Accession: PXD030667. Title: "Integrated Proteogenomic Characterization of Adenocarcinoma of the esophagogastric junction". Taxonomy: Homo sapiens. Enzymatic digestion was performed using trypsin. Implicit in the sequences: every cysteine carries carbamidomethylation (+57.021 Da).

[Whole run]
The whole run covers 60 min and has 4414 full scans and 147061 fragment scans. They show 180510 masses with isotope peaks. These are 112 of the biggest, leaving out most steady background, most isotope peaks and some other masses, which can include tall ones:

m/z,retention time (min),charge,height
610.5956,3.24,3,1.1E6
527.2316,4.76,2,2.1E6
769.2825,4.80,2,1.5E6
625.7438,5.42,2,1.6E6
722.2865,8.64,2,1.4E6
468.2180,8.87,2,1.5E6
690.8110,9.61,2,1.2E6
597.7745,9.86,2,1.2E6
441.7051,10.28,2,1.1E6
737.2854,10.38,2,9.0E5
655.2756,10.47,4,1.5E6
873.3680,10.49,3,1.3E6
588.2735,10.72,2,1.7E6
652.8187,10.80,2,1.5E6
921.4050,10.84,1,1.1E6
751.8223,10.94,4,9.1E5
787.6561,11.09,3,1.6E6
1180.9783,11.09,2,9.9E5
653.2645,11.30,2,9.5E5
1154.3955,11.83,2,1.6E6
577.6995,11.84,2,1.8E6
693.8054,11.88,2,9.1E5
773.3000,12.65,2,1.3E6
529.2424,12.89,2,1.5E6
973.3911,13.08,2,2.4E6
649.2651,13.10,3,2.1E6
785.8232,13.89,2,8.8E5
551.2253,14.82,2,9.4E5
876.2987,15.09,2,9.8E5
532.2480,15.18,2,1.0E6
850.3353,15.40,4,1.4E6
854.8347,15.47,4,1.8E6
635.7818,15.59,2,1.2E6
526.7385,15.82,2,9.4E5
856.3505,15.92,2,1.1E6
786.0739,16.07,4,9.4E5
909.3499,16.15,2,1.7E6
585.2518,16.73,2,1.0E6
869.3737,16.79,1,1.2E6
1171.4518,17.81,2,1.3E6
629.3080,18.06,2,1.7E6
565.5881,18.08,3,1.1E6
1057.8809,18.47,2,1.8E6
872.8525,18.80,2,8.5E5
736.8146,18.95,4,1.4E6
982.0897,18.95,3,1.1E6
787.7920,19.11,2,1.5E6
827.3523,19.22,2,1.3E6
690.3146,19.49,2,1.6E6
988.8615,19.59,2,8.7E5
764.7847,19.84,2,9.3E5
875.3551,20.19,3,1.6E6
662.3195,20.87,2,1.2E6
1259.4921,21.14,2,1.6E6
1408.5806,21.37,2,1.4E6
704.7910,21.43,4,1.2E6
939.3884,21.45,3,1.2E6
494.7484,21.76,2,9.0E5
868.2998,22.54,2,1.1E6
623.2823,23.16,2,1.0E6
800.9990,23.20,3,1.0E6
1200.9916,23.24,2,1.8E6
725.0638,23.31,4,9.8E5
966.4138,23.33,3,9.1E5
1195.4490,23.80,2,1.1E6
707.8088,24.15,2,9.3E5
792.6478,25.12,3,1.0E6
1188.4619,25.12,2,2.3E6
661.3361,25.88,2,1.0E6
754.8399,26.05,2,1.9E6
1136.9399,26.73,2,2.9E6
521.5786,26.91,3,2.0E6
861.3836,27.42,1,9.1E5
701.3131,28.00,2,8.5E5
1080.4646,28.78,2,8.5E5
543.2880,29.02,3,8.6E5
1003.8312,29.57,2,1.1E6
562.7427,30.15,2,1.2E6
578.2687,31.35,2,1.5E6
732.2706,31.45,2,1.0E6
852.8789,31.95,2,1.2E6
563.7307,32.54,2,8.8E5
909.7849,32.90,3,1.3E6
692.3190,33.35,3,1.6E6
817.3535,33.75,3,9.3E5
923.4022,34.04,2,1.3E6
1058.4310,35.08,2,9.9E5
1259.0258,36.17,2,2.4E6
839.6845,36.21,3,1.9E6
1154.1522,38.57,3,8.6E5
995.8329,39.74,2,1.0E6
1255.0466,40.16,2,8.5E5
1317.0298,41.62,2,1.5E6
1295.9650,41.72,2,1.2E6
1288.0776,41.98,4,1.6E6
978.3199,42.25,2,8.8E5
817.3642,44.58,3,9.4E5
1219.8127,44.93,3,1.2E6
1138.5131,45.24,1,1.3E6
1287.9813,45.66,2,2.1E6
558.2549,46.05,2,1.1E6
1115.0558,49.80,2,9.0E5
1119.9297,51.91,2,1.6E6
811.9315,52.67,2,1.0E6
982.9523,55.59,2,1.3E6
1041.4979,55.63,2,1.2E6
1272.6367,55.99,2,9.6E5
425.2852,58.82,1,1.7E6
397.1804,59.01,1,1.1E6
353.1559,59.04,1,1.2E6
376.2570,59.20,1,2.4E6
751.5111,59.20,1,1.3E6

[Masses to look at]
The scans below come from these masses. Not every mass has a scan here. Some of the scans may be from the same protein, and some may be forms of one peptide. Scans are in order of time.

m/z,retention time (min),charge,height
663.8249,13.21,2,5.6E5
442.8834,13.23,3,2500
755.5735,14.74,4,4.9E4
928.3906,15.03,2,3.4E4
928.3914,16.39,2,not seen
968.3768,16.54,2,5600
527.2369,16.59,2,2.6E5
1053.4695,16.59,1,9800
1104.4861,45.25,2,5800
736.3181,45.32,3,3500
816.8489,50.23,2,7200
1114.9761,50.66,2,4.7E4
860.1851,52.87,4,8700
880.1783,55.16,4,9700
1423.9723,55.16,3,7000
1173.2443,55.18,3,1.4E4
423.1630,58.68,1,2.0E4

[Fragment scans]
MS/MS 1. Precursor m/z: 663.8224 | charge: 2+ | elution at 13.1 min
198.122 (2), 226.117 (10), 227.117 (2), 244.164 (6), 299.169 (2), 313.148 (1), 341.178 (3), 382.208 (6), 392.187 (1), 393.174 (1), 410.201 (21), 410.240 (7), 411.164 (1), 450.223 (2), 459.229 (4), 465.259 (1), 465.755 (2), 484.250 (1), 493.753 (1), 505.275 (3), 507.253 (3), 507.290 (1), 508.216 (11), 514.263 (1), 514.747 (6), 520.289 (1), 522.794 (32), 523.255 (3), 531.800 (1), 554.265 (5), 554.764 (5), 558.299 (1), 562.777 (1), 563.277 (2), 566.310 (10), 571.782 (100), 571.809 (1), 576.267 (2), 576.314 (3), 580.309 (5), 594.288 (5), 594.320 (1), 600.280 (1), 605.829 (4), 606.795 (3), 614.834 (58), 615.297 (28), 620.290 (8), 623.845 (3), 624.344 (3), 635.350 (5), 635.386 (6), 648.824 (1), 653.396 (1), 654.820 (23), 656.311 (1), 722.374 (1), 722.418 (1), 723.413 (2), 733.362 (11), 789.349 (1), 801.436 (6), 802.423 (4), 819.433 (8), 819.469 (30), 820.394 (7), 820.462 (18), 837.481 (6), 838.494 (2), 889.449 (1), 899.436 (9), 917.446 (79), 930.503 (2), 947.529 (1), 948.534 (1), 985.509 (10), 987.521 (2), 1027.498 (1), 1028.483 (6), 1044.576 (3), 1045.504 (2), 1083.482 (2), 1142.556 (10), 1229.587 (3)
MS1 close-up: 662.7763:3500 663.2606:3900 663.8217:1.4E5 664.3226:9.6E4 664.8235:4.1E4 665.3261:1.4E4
Fragment matches: y2 at 244.164; y3 at 411.164; y4 at 508.216; y6 at 733.362; y7 at 820.394; y8 at 917.446; y8²⁺ at 459.229; y9 at 1045.504; y9²⁺ at 523.255; y10 at 1142.556; y10²⁺ at 571.782; y11 at 1229.587; y11²⁺ at 615.297; b4 at 410.201; b5 at 507.253; b6 at 594.288; b8 at 819.433; b10 at 1083.482; y4-H3PO4 at 410.240; y6-H3PO4 at 635.386; y7-H3PO4 at 722.418; y8-H3PO4 at 819.469; y8-H2O at 899.436; y8-H2O²⁺ at 450.223; y9-H3PO4 at 947.529; y9-H2O at 1027.498; y9-NH3 at 1028.483; y9-NH3²⁺ at 514.747; y10-H3PO4 at 1044.576; y10-H3PO4²⁺ at 522.794; y10-H2O²⁺ at 562.777; y11-H3PO4²⁺ at 566.310; b4-H2O at 392.187; b4-NH3 at 393.174; b10-H3PO4 at 985.509; a4 at 382.208; precursor-H3PO4²⁺ at 614.834; precursor-H2O²⁺ at 654.820; int PQ-CO at 198.122; int PQ at 226.117; int SPQ at 313.148; int PSPKP at 507.290; int PQPSPK at 635.350; y9-H3PO4+i at 948.534
Assignment: PSPQPSPKPS(ph)PK
P(correct): 99%
Other possibilities: none in contention
Source protein: Leiomodin-1 (LMOD1, P29536)

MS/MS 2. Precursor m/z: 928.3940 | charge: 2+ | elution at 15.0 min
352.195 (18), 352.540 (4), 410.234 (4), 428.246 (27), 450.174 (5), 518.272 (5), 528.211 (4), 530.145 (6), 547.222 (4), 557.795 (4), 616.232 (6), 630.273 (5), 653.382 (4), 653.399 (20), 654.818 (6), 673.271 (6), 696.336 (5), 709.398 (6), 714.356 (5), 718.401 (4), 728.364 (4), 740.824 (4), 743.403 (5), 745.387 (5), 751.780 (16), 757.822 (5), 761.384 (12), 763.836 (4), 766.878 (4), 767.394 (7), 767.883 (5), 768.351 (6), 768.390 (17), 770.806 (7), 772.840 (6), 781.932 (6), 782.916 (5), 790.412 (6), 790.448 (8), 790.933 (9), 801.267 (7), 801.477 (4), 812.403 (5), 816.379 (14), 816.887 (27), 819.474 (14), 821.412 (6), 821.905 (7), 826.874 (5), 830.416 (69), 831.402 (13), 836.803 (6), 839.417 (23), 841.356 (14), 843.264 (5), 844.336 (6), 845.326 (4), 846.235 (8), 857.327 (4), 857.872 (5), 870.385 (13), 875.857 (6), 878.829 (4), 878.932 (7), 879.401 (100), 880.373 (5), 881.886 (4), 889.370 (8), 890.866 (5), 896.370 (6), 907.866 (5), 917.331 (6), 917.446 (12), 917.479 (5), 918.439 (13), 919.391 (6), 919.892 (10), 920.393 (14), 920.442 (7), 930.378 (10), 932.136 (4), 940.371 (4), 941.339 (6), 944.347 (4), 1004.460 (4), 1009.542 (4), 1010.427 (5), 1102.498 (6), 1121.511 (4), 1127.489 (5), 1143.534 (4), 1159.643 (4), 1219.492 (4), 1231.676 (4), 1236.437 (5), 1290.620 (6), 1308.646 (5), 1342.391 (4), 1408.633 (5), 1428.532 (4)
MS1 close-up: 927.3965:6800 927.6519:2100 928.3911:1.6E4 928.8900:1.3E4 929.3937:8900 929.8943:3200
Fragment matches: y4 at 428.246; y6 at 653.399; y8 at 917.446; y14²⁺ at 816.379; b4 at 450.174; b5 at 547.222; b12 at 1428.532; y4-H2O at 410.234; y8-H3PO4 at 819.474; y12-H3PO4 at 1308.646; y12-H3PO4²⁺ at 654.818; y14-H3PO4²⁺ at 767.394; y15-H2O²⁺ at 890.866; b4-H3PO4 at 352.195; b8-H3PO4 at 841.356; b14-H3PO4²⁺ at 757.822; precursor-H3PO4²⁺ at 879.401; precursor-H2O²⁺ at 919.391; precursor-NH3²⁺ at 919.892; y14²⁺+i at 816.887; precursor-NH3²⁺+i at 920.393
Assignment: GS(ph)PKPS(ph)PQPS(ph)PKPSPK
P(correct): 75%
Other possibilities: none in contention
Source protein: Leiomodin-1 (LMOD1, P29536), if the peptide is right

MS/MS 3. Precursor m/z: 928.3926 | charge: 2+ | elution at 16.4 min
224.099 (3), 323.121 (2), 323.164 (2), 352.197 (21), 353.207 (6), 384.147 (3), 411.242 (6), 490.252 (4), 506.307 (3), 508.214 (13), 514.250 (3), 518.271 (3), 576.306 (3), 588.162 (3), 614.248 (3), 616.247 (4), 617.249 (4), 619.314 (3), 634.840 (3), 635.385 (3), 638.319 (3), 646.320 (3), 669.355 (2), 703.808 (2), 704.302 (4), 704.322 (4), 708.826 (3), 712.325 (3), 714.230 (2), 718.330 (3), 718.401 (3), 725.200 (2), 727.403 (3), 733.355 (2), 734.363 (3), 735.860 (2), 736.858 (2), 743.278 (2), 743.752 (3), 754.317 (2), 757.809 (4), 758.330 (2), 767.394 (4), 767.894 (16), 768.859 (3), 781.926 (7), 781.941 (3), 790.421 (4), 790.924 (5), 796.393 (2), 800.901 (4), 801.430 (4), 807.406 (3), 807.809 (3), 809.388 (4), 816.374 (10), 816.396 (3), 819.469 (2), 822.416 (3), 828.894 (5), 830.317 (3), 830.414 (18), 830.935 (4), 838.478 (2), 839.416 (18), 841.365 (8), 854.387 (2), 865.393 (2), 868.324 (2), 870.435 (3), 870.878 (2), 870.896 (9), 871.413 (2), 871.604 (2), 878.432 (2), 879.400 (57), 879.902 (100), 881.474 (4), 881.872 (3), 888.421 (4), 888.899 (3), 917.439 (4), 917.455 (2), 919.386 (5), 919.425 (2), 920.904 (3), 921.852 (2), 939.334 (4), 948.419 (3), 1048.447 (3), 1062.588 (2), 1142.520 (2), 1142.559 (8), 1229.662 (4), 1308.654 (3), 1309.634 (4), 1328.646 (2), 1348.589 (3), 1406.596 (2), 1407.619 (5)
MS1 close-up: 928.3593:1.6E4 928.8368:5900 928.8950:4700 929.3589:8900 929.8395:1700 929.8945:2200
Against scan 1, this peptide measures about 529.14 Da heavier. The peaks in common include scan 1's y4, y6, y8 and y10. Shifted by that mass: that scan's b4 to 939.334 (b8 here), b8 to 1348.589 (b12 here).
Fragment matches: y4 at 508.214; y6 at 733.355; y8 at 917.455; y10 at 1142.559; y12 at 1406.596; y12²⁺ at 703.808; y14²⁺ at 816.374; b6 at 714.230; b8 at 939.334; b12 at 1348.589; y6-H3PO4 at 635.385; y8-H3PO4 at 819.469; y9-H2O²⁺ at 514.250; y12-H3PO4 at 1308.654; y14-H3PO4²⁺ at 767.394; b3-H3PO4 at 224.099; b4-H3PO4 at 352.197; b6-H3PO4 at 616.247; b8-H3PO4 at 841.365; precursor-H3PO4²⁺ at 879.400; precursor-H2O²⁺ at 919.386; precursor-H3PO4²⁺+i at 879.902
Assignment: GS(ph)PKPS(ph)PQPSPKPS(ph)PK
P(correct): 55%
Other possibilities: none in contention
Source protein: Leiomodin-1 (LMOD1, P29536), if the peptide is right

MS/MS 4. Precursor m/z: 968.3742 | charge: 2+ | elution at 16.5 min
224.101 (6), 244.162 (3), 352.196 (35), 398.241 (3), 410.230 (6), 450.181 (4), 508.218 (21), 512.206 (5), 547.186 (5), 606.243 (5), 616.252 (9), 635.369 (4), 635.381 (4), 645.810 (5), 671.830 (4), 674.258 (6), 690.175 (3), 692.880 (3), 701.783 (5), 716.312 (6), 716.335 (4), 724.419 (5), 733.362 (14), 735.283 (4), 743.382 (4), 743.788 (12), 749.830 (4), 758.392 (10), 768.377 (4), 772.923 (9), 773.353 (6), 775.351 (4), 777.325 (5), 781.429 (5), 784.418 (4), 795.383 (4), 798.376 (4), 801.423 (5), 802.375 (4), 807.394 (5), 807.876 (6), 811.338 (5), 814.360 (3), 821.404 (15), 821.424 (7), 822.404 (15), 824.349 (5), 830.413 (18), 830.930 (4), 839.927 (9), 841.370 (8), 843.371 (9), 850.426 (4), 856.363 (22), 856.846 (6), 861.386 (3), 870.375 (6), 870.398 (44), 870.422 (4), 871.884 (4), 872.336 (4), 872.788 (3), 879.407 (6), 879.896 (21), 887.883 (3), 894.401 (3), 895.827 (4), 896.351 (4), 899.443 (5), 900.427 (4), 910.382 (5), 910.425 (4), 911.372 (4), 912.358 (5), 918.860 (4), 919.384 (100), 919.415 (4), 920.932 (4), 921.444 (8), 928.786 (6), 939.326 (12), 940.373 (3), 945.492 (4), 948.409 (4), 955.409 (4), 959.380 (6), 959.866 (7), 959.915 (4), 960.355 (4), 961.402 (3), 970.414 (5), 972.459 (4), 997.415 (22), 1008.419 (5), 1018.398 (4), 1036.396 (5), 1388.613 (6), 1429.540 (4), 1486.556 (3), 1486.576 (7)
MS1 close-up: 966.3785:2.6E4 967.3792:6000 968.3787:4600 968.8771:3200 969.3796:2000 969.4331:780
Relative to scan 1, the neutral mass is about 609.10 Da heavier. Recurring here: that scan's y2, y4 and y6.
Fragment matches: y2 at 244.162; y4 at 508.218; y6 at 733.362; y8 at 997.415; y12 at 1486.576; y12²⁺ at 743.788; y14²⁺ at 856.363; b4 at 450.181; b8 at 939.326; b9 at 1036.396; y6-H3PO4 at 635.381; y6-NH3 at 716.335; y7-H3PO4 at 802.375; y8-H3PO4 at 899.443; y12-H3PO4 at 1388.613; y12-NH3²⁺ at 735.283; b3-H3PO4 at 224.101; b4-H3PO4 at 352.196; b6-H3PO4 at 616.252; b8-H3PO4 at 841.370; b9-H2O at 1018.398; precursor-H3PO4²⁺ at 919.384; precursor-H2O²⁺ at 959.380; precursor-NH3²⁺ at 959.866
Assignment: GS(ph)PKPS(ph)PQPS(ph)PKPS(ph)PK
P(correct): 85%
Other possibilities: none in contention
Source protein: Leiomodin-1 (LMOD1, P29536)

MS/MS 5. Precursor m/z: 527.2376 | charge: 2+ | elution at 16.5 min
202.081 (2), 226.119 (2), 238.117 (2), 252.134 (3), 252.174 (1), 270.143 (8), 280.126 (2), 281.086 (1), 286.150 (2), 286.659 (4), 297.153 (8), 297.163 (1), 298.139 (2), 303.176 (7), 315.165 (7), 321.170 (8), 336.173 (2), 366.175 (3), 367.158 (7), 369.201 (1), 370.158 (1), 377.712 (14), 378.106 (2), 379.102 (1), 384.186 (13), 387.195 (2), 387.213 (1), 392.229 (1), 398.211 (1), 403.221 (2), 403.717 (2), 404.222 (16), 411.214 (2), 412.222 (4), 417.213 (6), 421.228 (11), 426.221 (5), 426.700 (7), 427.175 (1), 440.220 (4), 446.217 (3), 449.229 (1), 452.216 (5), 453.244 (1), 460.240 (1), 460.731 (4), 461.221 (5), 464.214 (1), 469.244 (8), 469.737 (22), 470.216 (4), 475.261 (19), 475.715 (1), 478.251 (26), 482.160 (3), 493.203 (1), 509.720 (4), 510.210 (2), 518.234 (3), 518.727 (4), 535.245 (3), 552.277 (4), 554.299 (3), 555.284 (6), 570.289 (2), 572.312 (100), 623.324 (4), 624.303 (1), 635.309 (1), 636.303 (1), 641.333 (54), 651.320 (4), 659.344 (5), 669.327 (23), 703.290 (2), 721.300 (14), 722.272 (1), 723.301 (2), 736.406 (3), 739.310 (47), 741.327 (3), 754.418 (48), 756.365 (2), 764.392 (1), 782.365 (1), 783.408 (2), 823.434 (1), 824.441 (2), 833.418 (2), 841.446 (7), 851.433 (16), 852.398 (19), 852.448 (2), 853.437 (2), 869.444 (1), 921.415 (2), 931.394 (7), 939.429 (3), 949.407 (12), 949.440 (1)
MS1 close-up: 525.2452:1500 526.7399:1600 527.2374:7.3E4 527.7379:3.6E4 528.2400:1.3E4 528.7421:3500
Fragment matches: y2 at 303.176; y3 at 404.222; y4 at 475.261; y5 at 572.312; y5²⁺ at 286.659; y6 at 739.310; y6²⁺ at 370.158; y7 at 852.398; y7²⁺ at 426.700; y8 at 939.429; y8²⁺ at 470.216; b2 at 202.081; b3 at 315.165; b4 at 482.160; y2-NH3 at 286.150; y3-NH3 at 387.195; y5-H2O at 554.299; y5-NH3 at 555.284; y6-H3PO4 at 641.333; y6-H2O at 721.300; y6-H3PO4²⁺ at 321.170; y7-H3PO4 at 754.418; y7-H3PO4²⁺ at 377.712; y8-H3PO4 at 841.446; y8-H2O at 921.415; y8-H3PO4²⁺ at 421.228; b3-H2O at 297.153; b3-NH3 at 298.139; b4-H3PO4 at 384.186; b6-H3PO4 at 552.277; precursor-H3PO4²⁺ at 478.251; precursor-H2O²⁺ at 518.234; precursor-NH3²⁺ at 518.727; int PAT-H2O at 252.134; int PAT at 270.143; int LS(ph) at 281.086
Assignment: NSLS(ph)PATQR
P(correct): 99%
Other possibilities: none in contention
Source protein: Leiomodin-1 (LMOD1, P29536)

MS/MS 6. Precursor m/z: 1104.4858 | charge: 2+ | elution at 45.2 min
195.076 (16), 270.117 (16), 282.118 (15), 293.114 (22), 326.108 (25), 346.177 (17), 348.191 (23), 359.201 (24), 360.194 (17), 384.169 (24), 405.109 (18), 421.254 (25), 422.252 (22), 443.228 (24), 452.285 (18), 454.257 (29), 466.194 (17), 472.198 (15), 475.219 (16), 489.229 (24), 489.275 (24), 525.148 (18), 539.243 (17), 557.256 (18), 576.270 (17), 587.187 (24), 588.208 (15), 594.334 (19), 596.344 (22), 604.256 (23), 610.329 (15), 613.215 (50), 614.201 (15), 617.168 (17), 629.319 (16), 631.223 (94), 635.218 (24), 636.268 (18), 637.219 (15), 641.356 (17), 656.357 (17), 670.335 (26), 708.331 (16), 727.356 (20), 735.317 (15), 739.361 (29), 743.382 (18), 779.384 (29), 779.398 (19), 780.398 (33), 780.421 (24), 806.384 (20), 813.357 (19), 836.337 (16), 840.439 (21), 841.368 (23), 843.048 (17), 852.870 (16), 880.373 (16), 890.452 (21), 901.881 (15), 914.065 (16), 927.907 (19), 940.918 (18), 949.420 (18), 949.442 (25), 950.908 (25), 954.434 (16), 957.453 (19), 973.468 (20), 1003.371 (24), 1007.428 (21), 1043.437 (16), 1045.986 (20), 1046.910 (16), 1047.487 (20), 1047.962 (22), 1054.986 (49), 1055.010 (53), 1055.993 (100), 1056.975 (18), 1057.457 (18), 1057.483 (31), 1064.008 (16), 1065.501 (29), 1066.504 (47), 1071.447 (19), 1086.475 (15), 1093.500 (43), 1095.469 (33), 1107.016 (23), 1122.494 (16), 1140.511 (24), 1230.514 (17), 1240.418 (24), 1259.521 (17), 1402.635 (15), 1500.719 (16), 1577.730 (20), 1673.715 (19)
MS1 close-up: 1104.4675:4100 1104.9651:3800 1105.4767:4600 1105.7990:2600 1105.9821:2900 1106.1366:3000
Fragment matches: y3 at 360.194; y4 at 475.219; y5 at 576.270; y8 at 949.442; y10 at 1093.500; b6 at 631.223; b8 at 841.368; b6-H2O at 613.215; b8-H3PO4 at 743.382; precursor-H3PO4²⁺ at 1054.986; precursor-NH3²⁺ at 1095.469
Assignment: HGS(ph)PTAPICLGSPEFTDQGR as its M+1 isotope
P(correct): 50%
Other possibilities: HGSPT(ph)APICLGSPEFTDQGR as its M+1 isotope (prob. 35%)
The doubt is over which residue is modified.
Source protein: Pleckstrin homology domain-containing family A member 7 (PLEKHA7, Q6IQ23)

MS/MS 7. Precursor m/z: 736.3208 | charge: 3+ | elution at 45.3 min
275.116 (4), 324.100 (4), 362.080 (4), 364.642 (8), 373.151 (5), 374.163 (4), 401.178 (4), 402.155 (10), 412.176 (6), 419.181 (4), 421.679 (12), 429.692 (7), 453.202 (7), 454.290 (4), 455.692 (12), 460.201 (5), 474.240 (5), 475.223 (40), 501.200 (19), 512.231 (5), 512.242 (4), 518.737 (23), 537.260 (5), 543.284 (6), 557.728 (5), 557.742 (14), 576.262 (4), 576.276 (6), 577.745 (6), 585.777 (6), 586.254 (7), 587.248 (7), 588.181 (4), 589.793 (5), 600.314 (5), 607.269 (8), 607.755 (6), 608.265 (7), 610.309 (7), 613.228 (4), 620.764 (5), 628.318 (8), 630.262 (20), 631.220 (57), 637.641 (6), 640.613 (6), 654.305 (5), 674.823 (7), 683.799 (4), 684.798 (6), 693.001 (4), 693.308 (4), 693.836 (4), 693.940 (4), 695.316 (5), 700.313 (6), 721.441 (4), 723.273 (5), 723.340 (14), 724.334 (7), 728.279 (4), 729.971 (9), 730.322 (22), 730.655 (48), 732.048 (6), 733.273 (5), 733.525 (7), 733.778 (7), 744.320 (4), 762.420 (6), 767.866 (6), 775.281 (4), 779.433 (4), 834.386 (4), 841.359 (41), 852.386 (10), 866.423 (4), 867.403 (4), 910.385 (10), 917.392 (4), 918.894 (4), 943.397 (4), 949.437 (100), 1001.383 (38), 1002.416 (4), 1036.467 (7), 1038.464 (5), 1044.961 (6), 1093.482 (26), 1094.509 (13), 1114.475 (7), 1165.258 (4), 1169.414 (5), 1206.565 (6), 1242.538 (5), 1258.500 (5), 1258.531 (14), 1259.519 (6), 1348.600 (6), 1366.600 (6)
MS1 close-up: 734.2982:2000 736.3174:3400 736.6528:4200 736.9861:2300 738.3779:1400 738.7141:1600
Fragment matches: y4 at 475.223; y5 at 576.276; y6 at 723.340; y7 at 852.386; y8 at 949.437; y9 at 1036.467; y9²⁺ at 518.737; y10 at 1093.482; y11 at 1206.565; y12 at 1366.600; y12²⁺ at 683.799; b3 at 362.080; b6 at 631.220; b7 at 728.279; b7²⁺ at 364.642; b8 at 841.359; b9 at 1001.383; b9²⁺ at 501.200; b10 at 1114.475; b10²⁺ at 557.742; b11²⁺ at 586.254; b12 at 1258.531; y7-H2O at 834.386; y12-H2O at 1348.600; b8-H2O²⁺ at 412.176; b11-H3PO4²⁺ at 537.260; b12-H2O²⁺ at 620.764; b14-H3PO4²⁺ at 693.836; precursor-H2O³⁺ at 730.322; precursor-NH3³⁺ at 730.655
Assignment: HGS(ph)PTAPICLGSPEFTDQGR
P(correct): 80%
Other possibilities: HGSPT(ph)APICLGSPEFTDQGR (prob. 20%)
The doubt is over which residue is modified.
Source protein: Pleckstrin homology domain-containing family A member 7 (PLEKHA7, Q6IQ23)

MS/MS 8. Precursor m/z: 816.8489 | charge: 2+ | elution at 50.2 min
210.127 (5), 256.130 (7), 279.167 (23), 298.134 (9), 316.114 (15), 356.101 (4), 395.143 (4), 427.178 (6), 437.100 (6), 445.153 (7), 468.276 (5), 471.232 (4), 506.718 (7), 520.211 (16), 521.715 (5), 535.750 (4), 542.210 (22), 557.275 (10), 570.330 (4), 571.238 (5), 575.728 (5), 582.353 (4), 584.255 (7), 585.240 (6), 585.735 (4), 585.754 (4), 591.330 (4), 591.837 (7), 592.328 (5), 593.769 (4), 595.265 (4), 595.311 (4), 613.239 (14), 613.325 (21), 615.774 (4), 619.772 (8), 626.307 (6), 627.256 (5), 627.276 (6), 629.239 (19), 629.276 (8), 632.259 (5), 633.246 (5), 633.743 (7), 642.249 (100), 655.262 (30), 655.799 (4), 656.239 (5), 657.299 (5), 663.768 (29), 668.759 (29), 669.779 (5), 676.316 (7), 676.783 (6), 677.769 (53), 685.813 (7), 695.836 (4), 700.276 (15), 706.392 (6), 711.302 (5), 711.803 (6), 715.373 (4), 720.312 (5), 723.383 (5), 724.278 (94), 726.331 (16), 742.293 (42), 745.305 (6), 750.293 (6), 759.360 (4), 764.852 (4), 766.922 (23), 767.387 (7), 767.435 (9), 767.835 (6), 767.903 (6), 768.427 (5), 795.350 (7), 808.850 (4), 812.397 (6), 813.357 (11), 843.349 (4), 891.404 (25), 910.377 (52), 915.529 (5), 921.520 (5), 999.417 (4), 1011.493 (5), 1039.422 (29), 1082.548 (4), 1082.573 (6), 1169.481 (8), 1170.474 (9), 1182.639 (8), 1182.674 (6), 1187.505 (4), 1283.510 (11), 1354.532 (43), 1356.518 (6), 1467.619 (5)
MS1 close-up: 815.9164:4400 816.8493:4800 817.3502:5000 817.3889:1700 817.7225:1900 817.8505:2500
Fragment matches: y2 at 279.167; y8 at 891.404; b3 at 395.143; b5 at 655.262; b6 at 742.293; b8 at 910.377; b9 at 1039.422; b9²⁺ at 520.211; b11 at 1283.510; b11²⁺ at 642.249; b12 at 1354.532; b12²⁺ at 677.769; b13 at 1467.619; b5-H3PO4 at 557.275; b6-H2O at 724.278; b8-H3PO4 at 812.397; b9-H3PO4²⁺ at 471.232; b10-H3PO4²⁺ at 535.750; b10-H2O²⁺ at 575.728; b11-H2O²⁺ at 633.246; b11-NH3²⁺ at 633.743; b12-H2O²⁺ at 668.759; int SPA at 256.130; int EDA at 316.114; int AEED at 445.153; int PAEED at 542.210
Assignment: ARS(ph)PYSPAEEDALF
P(correct): 50%
Other possibilities: ARSPY(ph)SPAEEDALF (prob. 50%)
The doubt is over which residue is modified.
Source protein: Pleckstrin homology domain-containing family A member 7 (PLEKHA7, Q6IQ23)

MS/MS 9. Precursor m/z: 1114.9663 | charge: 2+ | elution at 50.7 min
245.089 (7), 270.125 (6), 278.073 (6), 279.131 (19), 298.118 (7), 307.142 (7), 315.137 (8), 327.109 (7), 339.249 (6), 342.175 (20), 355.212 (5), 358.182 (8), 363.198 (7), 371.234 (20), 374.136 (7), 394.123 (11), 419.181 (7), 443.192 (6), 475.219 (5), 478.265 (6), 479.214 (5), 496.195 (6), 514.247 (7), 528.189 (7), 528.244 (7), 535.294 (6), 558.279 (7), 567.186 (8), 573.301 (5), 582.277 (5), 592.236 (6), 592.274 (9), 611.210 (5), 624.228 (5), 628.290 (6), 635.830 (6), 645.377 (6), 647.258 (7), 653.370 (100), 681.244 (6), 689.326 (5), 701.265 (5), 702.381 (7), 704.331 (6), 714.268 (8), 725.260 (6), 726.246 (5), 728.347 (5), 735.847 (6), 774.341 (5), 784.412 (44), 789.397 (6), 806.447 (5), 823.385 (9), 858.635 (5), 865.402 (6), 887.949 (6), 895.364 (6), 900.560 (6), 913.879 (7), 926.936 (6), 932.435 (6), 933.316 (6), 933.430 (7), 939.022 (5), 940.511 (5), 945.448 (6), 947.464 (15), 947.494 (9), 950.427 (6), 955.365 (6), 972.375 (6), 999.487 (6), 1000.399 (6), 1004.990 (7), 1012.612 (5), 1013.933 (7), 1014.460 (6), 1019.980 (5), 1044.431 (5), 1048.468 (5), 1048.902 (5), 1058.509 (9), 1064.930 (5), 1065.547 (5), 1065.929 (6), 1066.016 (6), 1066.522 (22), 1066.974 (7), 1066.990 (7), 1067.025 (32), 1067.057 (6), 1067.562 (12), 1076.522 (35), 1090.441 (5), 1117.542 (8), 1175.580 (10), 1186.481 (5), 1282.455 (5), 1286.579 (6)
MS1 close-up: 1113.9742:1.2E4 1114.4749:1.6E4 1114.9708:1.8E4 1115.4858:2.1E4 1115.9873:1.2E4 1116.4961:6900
Fragment matches: y3 at 371.234; y6 at 653.370; y7 at 784.412; y8 at 947.464; y9 at 1076.522; y10 at 1175.580; b3 at 342.175; b4 at 528.244; b10 at 1282.455; y9-H2O at 1058.509
Assignment: NVQWDEDS(ph)VEYMPANPVR
P(correct): 90%
Other possibilities: none in contention
Source protein: Xylosyltransferase 1 (XYLT1, Q86Y38)

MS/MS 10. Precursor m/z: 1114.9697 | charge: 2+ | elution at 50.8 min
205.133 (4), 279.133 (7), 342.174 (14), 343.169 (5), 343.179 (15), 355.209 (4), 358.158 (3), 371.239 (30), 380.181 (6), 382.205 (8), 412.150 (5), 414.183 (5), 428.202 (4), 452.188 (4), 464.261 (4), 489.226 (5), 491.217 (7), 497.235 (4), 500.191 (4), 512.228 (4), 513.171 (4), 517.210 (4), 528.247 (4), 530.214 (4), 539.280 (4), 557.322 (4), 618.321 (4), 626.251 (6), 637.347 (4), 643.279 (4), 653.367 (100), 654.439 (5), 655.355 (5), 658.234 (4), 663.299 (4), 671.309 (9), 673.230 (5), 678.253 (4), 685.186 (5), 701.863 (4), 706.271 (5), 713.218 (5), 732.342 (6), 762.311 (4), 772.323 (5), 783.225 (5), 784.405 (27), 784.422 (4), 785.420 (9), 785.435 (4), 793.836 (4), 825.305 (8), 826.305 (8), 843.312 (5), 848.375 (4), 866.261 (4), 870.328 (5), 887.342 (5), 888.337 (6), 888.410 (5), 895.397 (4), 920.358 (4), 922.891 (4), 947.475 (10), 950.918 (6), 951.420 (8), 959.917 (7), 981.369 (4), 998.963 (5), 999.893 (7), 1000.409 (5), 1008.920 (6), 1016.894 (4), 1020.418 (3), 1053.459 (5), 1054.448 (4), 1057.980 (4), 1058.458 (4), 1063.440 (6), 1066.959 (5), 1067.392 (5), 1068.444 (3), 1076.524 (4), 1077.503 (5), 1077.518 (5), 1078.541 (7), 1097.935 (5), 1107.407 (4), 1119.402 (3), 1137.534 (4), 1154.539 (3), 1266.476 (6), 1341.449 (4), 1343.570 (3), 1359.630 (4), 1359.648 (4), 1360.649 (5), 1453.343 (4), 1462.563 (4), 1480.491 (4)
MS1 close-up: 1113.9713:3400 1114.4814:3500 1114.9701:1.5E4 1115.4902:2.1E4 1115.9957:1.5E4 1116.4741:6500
The same precursor as scan 9 and at about the same time. Shared peaks include scan 9's b3, b4, y3, y6, y7, y8 and y9.
Fragment matches: y3 at 371.239; y6 at 653.367; y7 at 784.405; y8 at 947.475; y9 at 1076.524; y13²⁺ at 793.836; b3 at 342.174; b4 at 528.247; b5 at 643.279; b6 at 772.323; b7 at 887.342; y5-NH3 at 539.280; y12-H3PO4 at 1359.630; y15-H3PO4²⁺ at 895.397; y16-NH3²⁺ at 999.893; b5-NH3 at 626.251; b7-NH3 at 870.328; int ANPV at 382.205
Assignment: NVQWDEDS(ph)VEYMPANPVR
P(correct): 99%
Other possibilities: none in contention
Source protein: Xylosyltransferase 1 (XYLT1, Q86Y38)

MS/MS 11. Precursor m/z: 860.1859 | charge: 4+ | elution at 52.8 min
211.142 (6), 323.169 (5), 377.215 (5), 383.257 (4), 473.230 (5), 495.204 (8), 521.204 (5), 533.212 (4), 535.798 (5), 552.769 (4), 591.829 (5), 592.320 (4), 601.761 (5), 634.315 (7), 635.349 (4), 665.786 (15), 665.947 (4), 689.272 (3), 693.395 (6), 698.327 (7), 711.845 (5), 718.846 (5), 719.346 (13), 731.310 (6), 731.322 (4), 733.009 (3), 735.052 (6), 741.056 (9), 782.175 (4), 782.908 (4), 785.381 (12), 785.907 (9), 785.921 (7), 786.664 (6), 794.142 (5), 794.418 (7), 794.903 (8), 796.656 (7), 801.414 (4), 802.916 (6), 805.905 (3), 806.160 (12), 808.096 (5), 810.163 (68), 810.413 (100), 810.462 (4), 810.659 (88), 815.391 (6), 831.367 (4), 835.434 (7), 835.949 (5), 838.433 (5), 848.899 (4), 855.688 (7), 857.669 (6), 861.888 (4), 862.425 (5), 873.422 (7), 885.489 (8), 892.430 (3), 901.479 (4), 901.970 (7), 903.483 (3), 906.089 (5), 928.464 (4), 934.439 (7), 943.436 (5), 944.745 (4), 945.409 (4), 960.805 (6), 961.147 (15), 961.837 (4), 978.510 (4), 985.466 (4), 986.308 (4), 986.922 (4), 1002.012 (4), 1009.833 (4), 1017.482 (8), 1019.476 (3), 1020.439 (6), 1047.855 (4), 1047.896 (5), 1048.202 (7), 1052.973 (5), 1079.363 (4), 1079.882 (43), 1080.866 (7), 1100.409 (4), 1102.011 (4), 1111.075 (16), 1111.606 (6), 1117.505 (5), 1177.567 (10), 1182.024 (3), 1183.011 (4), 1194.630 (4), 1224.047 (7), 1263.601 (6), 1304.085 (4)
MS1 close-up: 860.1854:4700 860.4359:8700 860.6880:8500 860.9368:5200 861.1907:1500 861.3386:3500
Fragment matches: y7²⁺ at 377.215; y9 at 1017.482; y13²⁺ at 718.846; y14²⁺ at 782.908; y17²⁺ at 934.439; y26³⁺ at 928.464; y27³⁺ at 960.805; y28³⁺ at 1009.833; y30³⁺ at 1079.882; y30⁴⁺ at 810.163; b11²⁺ at 591.829; b12²⁺ at 635.349; b15²⁺ at 785.921; y19-H2O²⁺ at 1019.476; precursor-H2O⁴⁺ at 855.688; y30⁴⁺+i at 810.413; y30⁴⁺+2i at 810.659; y27³⁺+i at 961.147
Assignment: TVPLFPHPPVPSLSTSESKPPPQPS(ph)PPTSPVR
P(correct): 75%
Other possibilities: TVPLFPHPPVPSLSTSESKPPPQPSPPTS(ph)PVR (prob. 10%)
The doubt is over which residue is modified.
Source protein: Pleckstrin homology domain-containing family A member 7 (PLEKHA7, Q6IQ23)

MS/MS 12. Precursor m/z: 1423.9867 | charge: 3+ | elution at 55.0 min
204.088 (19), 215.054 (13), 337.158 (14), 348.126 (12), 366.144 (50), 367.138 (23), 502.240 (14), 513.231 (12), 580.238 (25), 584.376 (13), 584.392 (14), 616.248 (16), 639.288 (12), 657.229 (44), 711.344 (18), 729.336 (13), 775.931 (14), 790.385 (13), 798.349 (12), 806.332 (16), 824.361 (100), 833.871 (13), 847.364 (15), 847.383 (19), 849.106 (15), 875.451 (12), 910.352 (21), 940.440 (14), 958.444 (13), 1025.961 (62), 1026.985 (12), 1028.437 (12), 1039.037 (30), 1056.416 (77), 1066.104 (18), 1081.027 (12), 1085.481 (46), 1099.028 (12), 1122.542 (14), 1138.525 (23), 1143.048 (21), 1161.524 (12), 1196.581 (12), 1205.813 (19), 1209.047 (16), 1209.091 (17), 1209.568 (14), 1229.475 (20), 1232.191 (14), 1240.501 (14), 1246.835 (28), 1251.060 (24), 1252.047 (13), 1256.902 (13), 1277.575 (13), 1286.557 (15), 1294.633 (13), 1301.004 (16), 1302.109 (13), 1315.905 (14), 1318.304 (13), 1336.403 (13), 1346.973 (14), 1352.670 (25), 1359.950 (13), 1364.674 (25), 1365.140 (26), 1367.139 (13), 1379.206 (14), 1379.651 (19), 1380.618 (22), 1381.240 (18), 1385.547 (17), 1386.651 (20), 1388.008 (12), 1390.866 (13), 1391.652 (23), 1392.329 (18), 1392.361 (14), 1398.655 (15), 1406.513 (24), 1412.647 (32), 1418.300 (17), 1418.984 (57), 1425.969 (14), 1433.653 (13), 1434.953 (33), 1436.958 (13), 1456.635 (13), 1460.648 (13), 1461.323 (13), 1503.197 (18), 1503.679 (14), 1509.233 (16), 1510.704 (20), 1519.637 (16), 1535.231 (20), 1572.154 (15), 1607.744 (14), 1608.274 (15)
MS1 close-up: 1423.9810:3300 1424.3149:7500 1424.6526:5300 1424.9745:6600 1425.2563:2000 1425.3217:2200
Fragment matches: no assignments
Assignment: not identified

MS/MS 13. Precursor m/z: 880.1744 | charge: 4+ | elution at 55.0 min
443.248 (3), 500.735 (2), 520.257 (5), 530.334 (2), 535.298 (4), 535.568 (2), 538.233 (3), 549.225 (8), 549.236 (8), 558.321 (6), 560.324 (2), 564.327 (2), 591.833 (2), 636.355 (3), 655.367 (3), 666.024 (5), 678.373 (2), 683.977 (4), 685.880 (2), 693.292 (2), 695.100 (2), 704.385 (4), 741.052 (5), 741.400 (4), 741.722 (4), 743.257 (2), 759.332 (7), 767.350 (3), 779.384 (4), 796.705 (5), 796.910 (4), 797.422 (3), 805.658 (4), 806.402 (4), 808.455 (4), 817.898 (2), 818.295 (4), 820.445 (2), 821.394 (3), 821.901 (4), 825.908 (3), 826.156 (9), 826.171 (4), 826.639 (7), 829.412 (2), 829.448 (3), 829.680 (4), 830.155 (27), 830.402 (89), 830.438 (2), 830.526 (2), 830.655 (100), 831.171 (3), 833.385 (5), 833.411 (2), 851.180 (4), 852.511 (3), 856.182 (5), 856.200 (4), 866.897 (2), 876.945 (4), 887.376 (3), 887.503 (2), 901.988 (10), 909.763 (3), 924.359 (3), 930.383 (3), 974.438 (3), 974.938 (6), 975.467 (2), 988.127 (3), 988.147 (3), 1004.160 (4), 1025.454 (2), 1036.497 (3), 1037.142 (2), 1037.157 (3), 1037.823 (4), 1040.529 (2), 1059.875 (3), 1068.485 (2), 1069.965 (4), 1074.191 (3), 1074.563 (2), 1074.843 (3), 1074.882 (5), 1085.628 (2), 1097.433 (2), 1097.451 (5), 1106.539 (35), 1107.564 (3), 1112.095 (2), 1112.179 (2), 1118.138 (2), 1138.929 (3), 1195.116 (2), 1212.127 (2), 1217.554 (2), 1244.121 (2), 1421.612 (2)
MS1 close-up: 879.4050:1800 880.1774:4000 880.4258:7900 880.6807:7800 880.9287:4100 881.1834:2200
Fragment matches: y4 at 538.233; y7 at 833.385; y9 at 1097.451; y9²⁺ at 549.225; y17²⁺ at 974.438; y19²⁺ at 1068.485; y28³⁺ at 1036.497; y29³⁺ at 1074.191; y30³⁺ at 1106.539; y30⁴⁺ at 830.155; b5 at 558.321; b10 at 1085.628; b11²⁺ at 591.833; b16²⁺ at 829.448; b16-H2O²⁺ at 820.445; a5 at 530.334; y30⁴⁺+i at 830.402; y30⁴⁺+2i at 830.655; y17²⁺+i at 974.938
Assignment: TVPLFPHPPVPSLSTSESKPPPQPS(ph)PPTS(ph)PVR
P(correct): 85%
Other possibilities: none in contention
Source protein: Pleckstrin homology domain-containing family A member 7 (PLEKHA7, Q6IQ23)

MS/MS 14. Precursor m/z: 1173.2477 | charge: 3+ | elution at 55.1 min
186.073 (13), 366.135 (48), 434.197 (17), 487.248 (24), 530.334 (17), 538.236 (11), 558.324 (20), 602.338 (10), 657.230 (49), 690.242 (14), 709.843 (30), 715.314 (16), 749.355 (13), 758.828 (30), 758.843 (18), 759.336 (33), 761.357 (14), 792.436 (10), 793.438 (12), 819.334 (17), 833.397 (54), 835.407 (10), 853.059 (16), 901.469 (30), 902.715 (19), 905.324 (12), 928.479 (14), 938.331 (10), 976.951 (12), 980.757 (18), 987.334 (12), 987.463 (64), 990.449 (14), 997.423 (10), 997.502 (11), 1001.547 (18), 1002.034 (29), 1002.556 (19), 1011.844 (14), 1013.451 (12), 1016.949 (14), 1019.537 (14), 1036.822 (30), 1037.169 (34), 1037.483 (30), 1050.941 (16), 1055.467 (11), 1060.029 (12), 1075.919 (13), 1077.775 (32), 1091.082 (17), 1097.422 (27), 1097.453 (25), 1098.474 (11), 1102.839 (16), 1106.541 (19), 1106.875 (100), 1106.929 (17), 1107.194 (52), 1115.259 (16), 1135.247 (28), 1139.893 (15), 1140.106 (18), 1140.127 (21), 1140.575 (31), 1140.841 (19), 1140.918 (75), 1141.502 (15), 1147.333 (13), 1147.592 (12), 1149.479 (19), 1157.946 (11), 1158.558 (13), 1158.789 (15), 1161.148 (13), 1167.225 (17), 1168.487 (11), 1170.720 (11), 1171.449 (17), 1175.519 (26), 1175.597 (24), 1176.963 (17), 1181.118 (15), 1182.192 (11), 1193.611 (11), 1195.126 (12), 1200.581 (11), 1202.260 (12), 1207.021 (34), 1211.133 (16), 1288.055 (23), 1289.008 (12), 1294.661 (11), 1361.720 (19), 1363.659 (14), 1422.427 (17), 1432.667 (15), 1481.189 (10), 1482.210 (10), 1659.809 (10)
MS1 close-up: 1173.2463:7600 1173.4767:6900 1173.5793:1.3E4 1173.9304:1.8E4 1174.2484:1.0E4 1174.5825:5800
The same neutral mass as scan 13, at another charge and at about the same time. Recurring here: scan 13's b5, y4, y7, y9 and y30³⁺.
Fragment matches: y4 at 538.236; y7 at 833.397; y9 at 1097.453; y13²⁺ at 758.828; y25²⁺ at 1363.659; y30³⁺ at 1106.541; b5 at 558.324; b7 at 792.436; b19²⁺ at 1001.547; b23²⁺ at 1211.133; y13-H3PO4²⁺ at 709.843; b18-H2O²⁺ at 928.479; b28-NH3²⁺ at 1482.210; a5 at 530.334; precursor-H3PO4³⁺ at 1140.575; precursor-H2O³⁺ at 1167.225; y13²⁺+i at 759.336; precursor-H3PO4³⁺+i at 1140.918
Assignment: TVPLFPHPPVPSLSTSESKPPPQPS(ph)PPTS(ph)PVR
P(correct): 55%
Other possibilities: none in contention
Source protein: Pleckstrin homology domain-containing family A member 7 (PLEKHA7, Q6IQ23), if the peptide is right

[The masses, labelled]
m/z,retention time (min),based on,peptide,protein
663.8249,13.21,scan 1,PSPQPSPKPS(ph)PK,LMOD1
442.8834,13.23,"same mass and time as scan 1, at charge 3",PSPQPSPKPS(ph)PK,LMOD1
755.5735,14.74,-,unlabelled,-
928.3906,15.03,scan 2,GS(ph)PKPS(ph)PQPS(ph)PKPSPK (uncertain),"LMOD1, if the peptide is right"
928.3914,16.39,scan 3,GS(ph)PKPS(ph)PQPSPKPS(ph)PK (uncertain),"LMOD1, if the peptide is right"
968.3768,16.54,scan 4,GS(ph)PKPS(ph)PQPS(ph)PKPS(ph)PK,LMOD1
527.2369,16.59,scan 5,NSLS(ph)PATQR,LMOD1
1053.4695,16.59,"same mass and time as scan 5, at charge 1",NSLS(ph)PATQR,LMOD1
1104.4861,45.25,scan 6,HGS(ph)PTAPICLGSPEFTDQGR as its M+1 isotope (site uncertain),PLEKHA7
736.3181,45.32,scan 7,HGS(ph)PTAPICLGSPEFTDQGR (site uncertain),PLEKHA7
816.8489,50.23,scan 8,ARS(ph)PYSPAEEDALF (site uncertain),PLEKHA7
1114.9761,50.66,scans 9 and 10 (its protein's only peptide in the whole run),NVQWDEDS(ph)VEYMPANPVR,XYLT1 (rests on one peptide)
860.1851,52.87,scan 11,TVPLFPHPPVPSLSTSESKPPPQPS(ph)PPTSPVR (site uncertain),PLEKHA7
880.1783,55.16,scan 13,TVPLFPHPPVPSLSTSESKPPPQPS(ph)PPTS(ph)PVR,PLEKHA7
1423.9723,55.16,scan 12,unlabelled,-
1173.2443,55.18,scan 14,TVPLFPHPPVPSLSTSESKPPPQPS(ph)PPTS(ph)PVR (uncertain),"PLEKHA7, if the peptide is right"
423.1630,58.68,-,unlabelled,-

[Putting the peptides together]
- Scans 1, 4 and 5: 3 peptides of Leiomodin-1 (LMOD1, P29536). These scans cover residues 507-522 and 552-560 of its 600 residues. Scans 2 and 3 may belong here too.
- Scans 6, 7, 8, 11 and 13: 3 peptides of Pleckstrin homology domain-containing family A member 7 (PLEKHA7, Q6IQ23). These scans cover residues 361-374, 534-553 and 843-874 of its 1121 residues. Scan 14 may belong here too.